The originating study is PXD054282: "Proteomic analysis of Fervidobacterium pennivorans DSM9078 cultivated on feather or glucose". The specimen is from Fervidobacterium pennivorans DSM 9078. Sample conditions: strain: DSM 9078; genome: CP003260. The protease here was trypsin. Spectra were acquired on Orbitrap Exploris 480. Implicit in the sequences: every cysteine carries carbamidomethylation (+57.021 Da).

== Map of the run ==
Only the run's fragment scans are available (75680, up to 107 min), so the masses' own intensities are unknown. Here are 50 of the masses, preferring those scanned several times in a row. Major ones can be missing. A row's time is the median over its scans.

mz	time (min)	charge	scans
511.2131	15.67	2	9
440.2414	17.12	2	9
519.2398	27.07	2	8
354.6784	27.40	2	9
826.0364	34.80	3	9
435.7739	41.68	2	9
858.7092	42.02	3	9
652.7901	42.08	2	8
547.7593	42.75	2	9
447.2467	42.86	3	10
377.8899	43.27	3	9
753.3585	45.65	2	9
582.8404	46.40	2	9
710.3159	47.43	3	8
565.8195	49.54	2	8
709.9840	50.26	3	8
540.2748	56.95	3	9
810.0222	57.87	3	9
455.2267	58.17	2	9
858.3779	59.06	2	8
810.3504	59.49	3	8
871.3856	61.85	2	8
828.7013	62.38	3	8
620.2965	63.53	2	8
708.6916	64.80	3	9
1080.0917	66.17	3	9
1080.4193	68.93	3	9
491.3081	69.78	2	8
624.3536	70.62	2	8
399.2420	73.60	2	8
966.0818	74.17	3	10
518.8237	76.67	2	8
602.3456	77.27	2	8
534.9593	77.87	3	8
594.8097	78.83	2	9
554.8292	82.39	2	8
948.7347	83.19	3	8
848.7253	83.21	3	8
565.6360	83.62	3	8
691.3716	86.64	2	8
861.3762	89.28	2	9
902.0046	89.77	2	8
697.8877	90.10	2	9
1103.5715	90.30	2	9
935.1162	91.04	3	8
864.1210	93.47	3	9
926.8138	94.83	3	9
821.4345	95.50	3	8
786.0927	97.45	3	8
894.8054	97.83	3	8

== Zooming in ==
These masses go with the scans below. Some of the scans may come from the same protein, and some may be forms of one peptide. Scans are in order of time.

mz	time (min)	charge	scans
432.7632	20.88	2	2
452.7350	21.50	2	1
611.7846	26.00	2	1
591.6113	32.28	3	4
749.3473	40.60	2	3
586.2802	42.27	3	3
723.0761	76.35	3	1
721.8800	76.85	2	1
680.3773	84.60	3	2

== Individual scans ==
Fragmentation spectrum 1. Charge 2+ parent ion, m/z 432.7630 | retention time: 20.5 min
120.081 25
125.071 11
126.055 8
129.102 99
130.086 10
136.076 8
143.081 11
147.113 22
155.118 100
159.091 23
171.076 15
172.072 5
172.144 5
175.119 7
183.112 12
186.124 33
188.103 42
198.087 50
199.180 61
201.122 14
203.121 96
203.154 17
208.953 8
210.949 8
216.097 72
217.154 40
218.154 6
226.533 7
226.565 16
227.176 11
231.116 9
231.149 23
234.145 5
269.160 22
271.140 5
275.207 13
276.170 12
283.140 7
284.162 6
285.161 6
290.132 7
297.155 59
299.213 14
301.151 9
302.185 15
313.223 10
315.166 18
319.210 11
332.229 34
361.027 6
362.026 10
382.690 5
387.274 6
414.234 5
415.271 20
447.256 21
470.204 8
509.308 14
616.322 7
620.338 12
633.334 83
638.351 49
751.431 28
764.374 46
Peak identities: 120.08 [Imm-F], 129.10 [y1-H2O], 130.09 [y1-NH3], 147.11 [y1], 199.18 [a2], 227.18 [b2], 275.21 [y2], 509.31 [y4], 620.34 [y5-H2O], 638.35 [y5], 751.43 [y6]
Proposed sequence: IIESFKK
Assignment confidence: tentative, 55%
Could also be: ILESFKK [speculative, 25%]; something unlisted [speculative, 20%]

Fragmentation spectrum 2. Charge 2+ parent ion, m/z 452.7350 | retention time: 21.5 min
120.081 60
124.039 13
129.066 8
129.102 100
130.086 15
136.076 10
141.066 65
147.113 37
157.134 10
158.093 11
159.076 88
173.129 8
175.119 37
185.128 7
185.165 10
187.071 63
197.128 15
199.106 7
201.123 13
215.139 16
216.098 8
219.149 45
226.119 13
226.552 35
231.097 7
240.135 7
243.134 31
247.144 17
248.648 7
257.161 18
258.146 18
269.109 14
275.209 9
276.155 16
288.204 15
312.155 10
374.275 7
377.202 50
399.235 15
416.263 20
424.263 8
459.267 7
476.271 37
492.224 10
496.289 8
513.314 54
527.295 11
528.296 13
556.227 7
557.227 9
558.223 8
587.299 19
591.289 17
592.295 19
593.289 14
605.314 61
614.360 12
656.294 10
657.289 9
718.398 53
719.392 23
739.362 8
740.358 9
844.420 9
Peak identities: 129.10 [y1-H2O], 130.09 [y1-NH3], 147.11 [y1], 159.08 [a2], 187.07 [b2], 258.15 [y2-H2O], 276.16 [y2], 377.20 [y3], 476.27 [y4], 587.30 [y5-H2O], 605.31 [y5], 718.40 [y6]
Proposed sequence: GEIEVTEK
Assignment confidence: firm, 99%

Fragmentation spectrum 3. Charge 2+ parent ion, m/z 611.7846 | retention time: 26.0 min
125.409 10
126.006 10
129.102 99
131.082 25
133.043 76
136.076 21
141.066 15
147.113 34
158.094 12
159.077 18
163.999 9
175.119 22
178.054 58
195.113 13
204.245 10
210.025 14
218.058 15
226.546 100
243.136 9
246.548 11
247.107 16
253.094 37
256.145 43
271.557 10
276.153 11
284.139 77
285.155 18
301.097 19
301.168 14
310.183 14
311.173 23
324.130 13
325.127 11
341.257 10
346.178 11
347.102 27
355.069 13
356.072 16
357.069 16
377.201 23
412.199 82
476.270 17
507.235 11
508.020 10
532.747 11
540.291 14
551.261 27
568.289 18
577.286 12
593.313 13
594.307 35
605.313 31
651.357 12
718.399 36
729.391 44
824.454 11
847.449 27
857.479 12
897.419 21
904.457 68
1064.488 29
Relative to scan 2, the neutral mass is about 318.10 Da heavier. Shared peaks include that scan's y1, y2, y3, y4, y5 and y6.
Peak identities: 129.10 [y1-H2O], 131.08 [a2], 133.04 [Imm-C(cam)], 141.07 [b2-H2O], 147.11 [y1], 159.08 [b2], 276.15 [y2], 301.10 [b3-H2O], 347.10 [int. CGE], 377.20 [y3], 476.27 [y4], 532.75 [y9²⁺], 605.31 [y5], 718.40 [y6], 847.45 [y7], 904.46 [y8], 1064.49 [y9]
Proposed sequence: GTCGEIEVTEK
Assignment confidence: firm, 99%

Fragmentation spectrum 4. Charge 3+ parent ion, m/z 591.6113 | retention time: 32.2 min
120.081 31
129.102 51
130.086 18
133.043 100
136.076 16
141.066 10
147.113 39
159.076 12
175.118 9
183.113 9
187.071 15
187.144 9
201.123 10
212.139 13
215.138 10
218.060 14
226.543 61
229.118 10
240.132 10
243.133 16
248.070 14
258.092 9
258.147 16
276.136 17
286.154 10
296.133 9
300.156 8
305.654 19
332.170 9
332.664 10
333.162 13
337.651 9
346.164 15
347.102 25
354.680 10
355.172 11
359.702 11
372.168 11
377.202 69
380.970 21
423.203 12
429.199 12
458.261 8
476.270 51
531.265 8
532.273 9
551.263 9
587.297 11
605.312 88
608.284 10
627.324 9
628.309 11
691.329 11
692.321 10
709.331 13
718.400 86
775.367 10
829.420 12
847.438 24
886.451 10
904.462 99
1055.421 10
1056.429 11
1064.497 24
Compared with scan 3, this peptide measures about 550.26 Da heavier. Recurring here: that scan's y1, y3, y4, y5, y6, y7, y8 and y9. Shifted by that mass: that scan's b2 to 709.33 (b6 here).
Peak identities: 120.08 [Imm-F], 129.10 [y1-H2O], 130.09 [y1-NH3], 133.04 [Imm-C(cam)], 141.07 [int. GT-H2O], 147.11 [y1], 159.08 [int. GT], 183.11 [int. VT-H2O], 187.07 [int. GE], 201.12 [int. VT], 212.14 [b2-CH4SO], 215.14 [int. EI-CO], 218.06 [int. CG], 229.12 [int. EV], 243.13 [int. EI], 258.15 [y2-H2O], 276.14 [b2], 296.13 [b5-NH3²⁺], 300.16 [int. GEI], 346.16 [b6-H2O²⁺], 347.10 [int. CGE], 355.17 [b6²⁺], 359.70 [y6²⁺], 377.20 [y3], 423.20 [b3], 429.20 [int. GEIE], 458.26 [y4-H2O], 476.27 [y4], 551.26 [b4], 587.30 [y5-H2O], 605.31 [y5], 608.28 [b5], 691.33 [b6-H2O], 709.33 [b6], 718.40 [y6], 829.42 [y7-H2O], 847.44 [y7], 886.45 [y8-H2O], 904.46 [y8], 1055.42 [b9], 1056.43 [b9+i], 1064.50 [y9]
Proposed sequence: M[+15.9949]KFQGTCGEIEVTEK
Assignment confidence: firm, 99%

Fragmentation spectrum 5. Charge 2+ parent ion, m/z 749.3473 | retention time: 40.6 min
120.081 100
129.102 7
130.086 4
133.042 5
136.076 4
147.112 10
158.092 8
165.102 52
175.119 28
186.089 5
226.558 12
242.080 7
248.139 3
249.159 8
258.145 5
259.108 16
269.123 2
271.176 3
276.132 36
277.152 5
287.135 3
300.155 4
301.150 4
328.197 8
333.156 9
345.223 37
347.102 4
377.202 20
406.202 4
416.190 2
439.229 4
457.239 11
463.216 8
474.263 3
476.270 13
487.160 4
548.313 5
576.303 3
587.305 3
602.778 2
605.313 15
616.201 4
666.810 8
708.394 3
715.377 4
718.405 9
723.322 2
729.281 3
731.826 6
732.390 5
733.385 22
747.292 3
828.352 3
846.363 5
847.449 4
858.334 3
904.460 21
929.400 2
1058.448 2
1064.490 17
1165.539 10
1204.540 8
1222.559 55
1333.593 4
Relative to scan 3, the neutral mass is about 275.13 Da heavier. The peaks in common include that scan's y1, y3, y4, y5, y8 and y9.
Peak identities: 120.08 [Imm-F], 129.10 [y1-H2O], 130.09 [y1-NH3], 133.04 [Imm-C(cam)], 147.11 [y1], 158.09 [int. QG-CO], 186.09 [int. QG], 248.14 [a2], 258.15 [y2-H2O], 259.11 [b2-NH3], 269.12 [int. QGT-H2O], 276.13 [b2], 287.14 [int. QGT], 300.16 [int. GEI], 333.16 [b3], 347.10 [int. CGE], 377.20 [y3], 416.19 [b4-H2O], 476.27 [y4], 587.31 [y5-H2O], 602.78 [y11-H2O²⁺], 605.31 [y5], 666.81 [y12-H2O²⁺], 904.46 [y8], 1064.49 [y9], 1165.54 [y10]
Proposed sequence: FQGTCGEIEVTEK
Assignment confidence: firm, 99%

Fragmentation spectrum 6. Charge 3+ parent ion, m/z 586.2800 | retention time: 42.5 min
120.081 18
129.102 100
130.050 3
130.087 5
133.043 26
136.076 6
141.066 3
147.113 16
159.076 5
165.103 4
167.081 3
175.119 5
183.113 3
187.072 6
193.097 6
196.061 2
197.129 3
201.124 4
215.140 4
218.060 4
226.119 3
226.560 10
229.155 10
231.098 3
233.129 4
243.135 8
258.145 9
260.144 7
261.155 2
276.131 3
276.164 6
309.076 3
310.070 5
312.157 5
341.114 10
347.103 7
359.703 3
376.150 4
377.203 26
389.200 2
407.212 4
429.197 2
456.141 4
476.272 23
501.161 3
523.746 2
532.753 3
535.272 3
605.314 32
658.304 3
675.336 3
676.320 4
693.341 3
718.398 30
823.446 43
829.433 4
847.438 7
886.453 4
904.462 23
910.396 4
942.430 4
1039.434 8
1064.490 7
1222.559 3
Relative to scan 4, the neutral mass is about 15.99 Da lighter. Shared peaks include that scan's y3, y4, y5, y6, y6²⁺, y7, y8 and y9. Moved by the same mass: scan 4's b2 to 260.14, b3 to 407.21, b4 to 535.27, b6 to 693.34, b9 to 1039.43.
Peak identities: 120.08 [Imm-F], 129.10 [y1-H2O], 130.09 [y1-NH3], 133.04 [Imm-C(cam)], 141.07 [int. GT-H2O], 147.11 [y1], 159.08 [int. GT], 183.11 [int. VT-H2O], 187.07 [int. GE], 201.12 [int. VT], 215.14 [int. EI-CO], 218.06 [int. CG], 231.10 [int. TE], 243.14 [int. EI], 258.15 [y2-H2O], 260.14 [b2], 347.10 [int. CGE], 359.70 [y6²⁺], 377.20 [y3], 389.20 [b3-H2O], 407.21 [b3], 429.20 [int. GEIE], 476.27 [y4], 523.75 [y9-H2O²⁺], 532.75 [y9²⁺], 535.27 [b4], 605.31 [y5], 675.34 [b6-H2O], 676.32 [b6-NH3], 693.34 [b6], 718.40 [y6], 829.43 [y7-H2O], 847.44 [y7], 886.45 [y8-H2O], 904.46 [y8], 910.40 [b8], 1039.43 [b9], 1064.49 [y9], 1222.56 [y11]
Proposed sequence: MKFQGTCGEIEVTEK
Assignment confidence: firm, 99%

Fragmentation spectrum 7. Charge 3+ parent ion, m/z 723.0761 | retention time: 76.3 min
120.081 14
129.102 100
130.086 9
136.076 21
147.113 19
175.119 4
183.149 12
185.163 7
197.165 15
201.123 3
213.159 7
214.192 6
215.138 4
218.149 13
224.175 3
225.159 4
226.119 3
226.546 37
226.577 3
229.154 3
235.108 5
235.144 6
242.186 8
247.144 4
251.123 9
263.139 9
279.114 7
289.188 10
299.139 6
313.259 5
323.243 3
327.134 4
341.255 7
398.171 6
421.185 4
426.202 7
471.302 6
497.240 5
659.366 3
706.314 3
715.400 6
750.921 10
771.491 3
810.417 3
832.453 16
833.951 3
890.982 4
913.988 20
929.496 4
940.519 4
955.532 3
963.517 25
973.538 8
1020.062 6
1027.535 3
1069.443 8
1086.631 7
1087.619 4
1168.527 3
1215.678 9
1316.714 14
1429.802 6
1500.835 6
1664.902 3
Peak identities: 129.10 [y1-H2O], 130.09 [y1-NH3], 136.08 [Imm-Y], 147.11 [y1], 185.16 [int. IV-CO], 201.12 [y2-NH3], 213.16 [int. IV], 214.19 [a2], 215.14 [int. LT], 218.15 [y2], 224.18 [b2-H2O], 225.16 [b2-NH3], 235.11 [int. YA], 235.14 [int. VY-CO], 242.19 [b2], 263.14 [int. VY], 289.19 [y3], 299.14 [int. YY-CO], 313.26 [a3], 323.24 [b3-H2O], 327.13 [int. YY], 341.26 [b3], 398.17 [int. YYA], 426.20 [int. VYY], 497.24 [int. VYYA], 715.40 [y13²⁺], 750.92 [y14²⁺], 771.49 [y7], 832.45 [y15²⁺], 913.99 [y16²⁺], 955.53 [y9-H2O], 963.52 [y17²⁺], 973.54 [y9], 1020.06 [y18²⁺], 1086.63 [y10], 1215.68 [y11], 1316.71 [y12], 1429.80 [y13], 1500.84 [y14]
Proposed sequence: KIVYYALTELSDRLNVAAK
Assignment confidence: firm, 99%

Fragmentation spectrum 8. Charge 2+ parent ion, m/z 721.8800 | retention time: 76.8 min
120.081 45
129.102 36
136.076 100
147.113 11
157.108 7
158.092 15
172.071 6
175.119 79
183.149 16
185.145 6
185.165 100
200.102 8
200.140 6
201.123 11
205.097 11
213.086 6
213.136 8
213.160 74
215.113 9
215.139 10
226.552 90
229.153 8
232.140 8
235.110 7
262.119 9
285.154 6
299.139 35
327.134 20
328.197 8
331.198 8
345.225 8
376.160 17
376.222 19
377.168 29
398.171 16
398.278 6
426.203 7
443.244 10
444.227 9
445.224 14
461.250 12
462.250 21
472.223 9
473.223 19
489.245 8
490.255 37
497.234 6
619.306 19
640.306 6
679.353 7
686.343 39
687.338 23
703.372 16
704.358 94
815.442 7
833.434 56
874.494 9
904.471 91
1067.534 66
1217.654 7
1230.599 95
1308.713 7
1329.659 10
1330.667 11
Peak identities: 136.08 [Imm-Y], 157.11 [y1-H2O], 158.09 [y1-NH3], 175.12 [y1], 185.17 [a2], 201.12 [int. LS], 213.16 [b2], 215.14 [int. LT], 235.11 [int. YA], 299.14 [int. YY-CO], 327.13 [int. YY], 376.22 [b3], 398.17 [int. YYA], 426.20 [int. VYY], 444.23 [y8-NH3²⁺], 619.31 [y5], 833.43 [y7], 904.47 [y8], 1067.53 [y9], 1230.60 [y10], 1329.66 [y11], 1330.67 [y11+i]
Proposed sequence: IVYYALTELSDR
Assignment confidence: firm, 99%

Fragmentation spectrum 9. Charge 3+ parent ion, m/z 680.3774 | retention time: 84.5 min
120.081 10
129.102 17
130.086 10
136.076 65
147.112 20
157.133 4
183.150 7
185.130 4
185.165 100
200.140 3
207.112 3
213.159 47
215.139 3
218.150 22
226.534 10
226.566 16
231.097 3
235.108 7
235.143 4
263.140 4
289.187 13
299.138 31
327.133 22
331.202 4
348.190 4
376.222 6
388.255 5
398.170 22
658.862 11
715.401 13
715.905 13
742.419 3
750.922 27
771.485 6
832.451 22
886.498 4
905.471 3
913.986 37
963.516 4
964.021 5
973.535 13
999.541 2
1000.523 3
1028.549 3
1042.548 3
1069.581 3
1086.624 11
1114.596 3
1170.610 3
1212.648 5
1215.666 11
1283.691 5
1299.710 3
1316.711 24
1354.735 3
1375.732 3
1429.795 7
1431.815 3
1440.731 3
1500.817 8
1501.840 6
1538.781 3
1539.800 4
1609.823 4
Against scan 7, this peptide measures about 128.10 Da lighter. The peaks in common include that scan's y11, y12, y13, y13²⁺, y14²⁺, y15²⁺, y16²⁺ and y17²⁺. Moved by the same mass: that scan's b3 to 213.16 (b2 here).
Peak identities: 129.10 [y1-H2O], 130.09 [y1-NH3], 136.08 [Imm-Y], 147.11 [y1], 157.13 [int. AL-CO], 185.13 [int. AL], 185.17 [a2], 200.14 [y2-H2O], 207.11 [int. YA-CO], 213.16 [b2], 215.14 [int. LT], 218.15 [y2], 231.10 [int. TE], 235.11 [int. YA], 235.14 [int. VY-CO], 263.14 [int. VY], 289.19 [y3], 299.14 [int. YY-CO], 327.13 [int. YY], 348.19 [int. YAL], 376.22 [b3], 388.26 [y4], 398.17 [int. YYA], 658.86 [y12²⁺], 715.40 [y13²⁺], 715.91 [y13²⁺+i], 750.92 [y14²⁺], 771.49 [y7], 832.45 [y15²⁺], 905.47 [y16-NH3²⁺], 913.99 [y16²⁺], 963.52 [y17²⁺], 964.02 [y17²⁺+i], 973.54 [y9], 1086.62 [y10], 1215.67 [y11], 1316.71 [y12], 1429.80 [y13]
Proposed sequence: IVYYALTELSDRLNVAAK
Assignment confidence: firm, 99%

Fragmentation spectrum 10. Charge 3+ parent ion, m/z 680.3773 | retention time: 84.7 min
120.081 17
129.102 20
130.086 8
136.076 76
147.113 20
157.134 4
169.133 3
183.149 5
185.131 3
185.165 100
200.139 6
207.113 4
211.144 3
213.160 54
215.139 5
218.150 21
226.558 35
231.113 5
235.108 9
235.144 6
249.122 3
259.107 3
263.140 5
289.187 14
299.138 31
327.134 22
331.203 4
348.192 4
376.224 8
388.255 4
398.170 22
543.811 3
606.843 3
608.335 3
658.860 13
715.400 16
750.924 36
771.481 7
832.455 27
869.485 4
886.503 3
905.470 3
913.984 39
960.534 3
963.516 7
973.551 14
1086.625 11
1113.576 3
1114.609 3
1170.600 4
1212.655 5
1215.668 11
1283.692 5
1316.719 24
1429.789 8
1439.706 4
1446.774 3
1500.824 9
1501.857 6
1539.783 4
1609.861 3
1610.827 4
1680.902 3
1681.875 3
Same precursor as scan 9 and at about the same time. Shared peaks include that scan's y12, y12²⁺, y13, y13²⁺, y14²⁺, y15²⁺, y16²⁺ and y17²⁺.
Peak identities: 129.10 [y1-H2O], 130.09 [y1-NH3], 136.08 [Imm-Y], 147.11 [y1], 185.17 [a2], 200.14 [y2-H2O], 207.11 [int. YA-CO], 213.16 [b2], 215.14 [int. LT], 218.15 [y2], 235.11 [int. YA], 235.14 [int. VY-CO], 263.14 [int. VY], 289.19 [y3], 299.14 [int. YY-CO], 327.13 [int. YY], 348.19 [int. YAL], 376.22 [b3], 388.26 [y4], 398.17 [int. YYA], 543.81 [y10²⁺], 608.34 [y11²⁺], 658.86 [y12²⁺], 715.40 [y13²⁺], 750.92 [y14²⁺], 771.48 [y7], 832.46 [y15²⁺], 869.49 [y8-NH3], 886.50 [y8], 905.47 [y16-NH3²⁺], 913.98 [y16²⁺], 963.52 [y17²⁺], 973.55 [y9], 1086.63 [y10], 1215.67 [y11], 1316.72 [y12], 1429.79 [y13], 1500.82 [y14]
Proposed sequence: IVYYALTELSDRLNVAAK
Assignment confidence: firm, 99%

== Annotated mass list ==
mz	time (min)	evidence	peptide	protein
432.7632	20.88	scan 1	IIESFKK (I or L uncertain)	Asp23/Gls24 family envelope stress response protein (H9UBX2)
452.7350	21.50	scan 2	GEIEVTEK	Asp23/Gls24 family envelope stress response protein (H9UBX2)
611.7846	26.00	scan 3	GTCGEIEVTEK	Asp23/Gls24 family envelope stress response protein (H9UBX2)
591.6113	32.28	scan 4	M[+15.9949]KFQGTCGEIEVTEK	Asp23/Gls24 family envelope stress response protein (H9UBX2)
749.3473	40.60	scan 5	FQGTCGEIEVTEK	Asp23/Gls24 family envelope stress response protein (H9UBX2)
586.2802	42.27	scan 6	MKFQGTCGEIEVTEK	Asp23/Gls24 family envelope stress response protein (H9UBX2)
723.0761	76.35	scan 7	KIVYYALTELSDRLNVAAK	Asp23/Gls24 family envelope stress response protein (H9UBX2)
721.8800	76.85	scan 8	IVYYALTELSDR	Asp23/Gls24 family envelope stress response protein (H9UBX2)
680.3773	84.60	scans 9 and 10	IVYYALTELSDRLNVAAK	Asp23/Gls24 family envelope stress response protein (H9UBX2)

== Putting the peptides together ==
- Scans 1, 2, 3, 4, 5, 6, 7, 8, 9 and 10: 8 peptides of Asp23/Gls24 family envelope stress response protein (Ferpe_0904, H9UBX2). These scans cover residues 1-15, 19-37 and 88-94 of its 111 residues.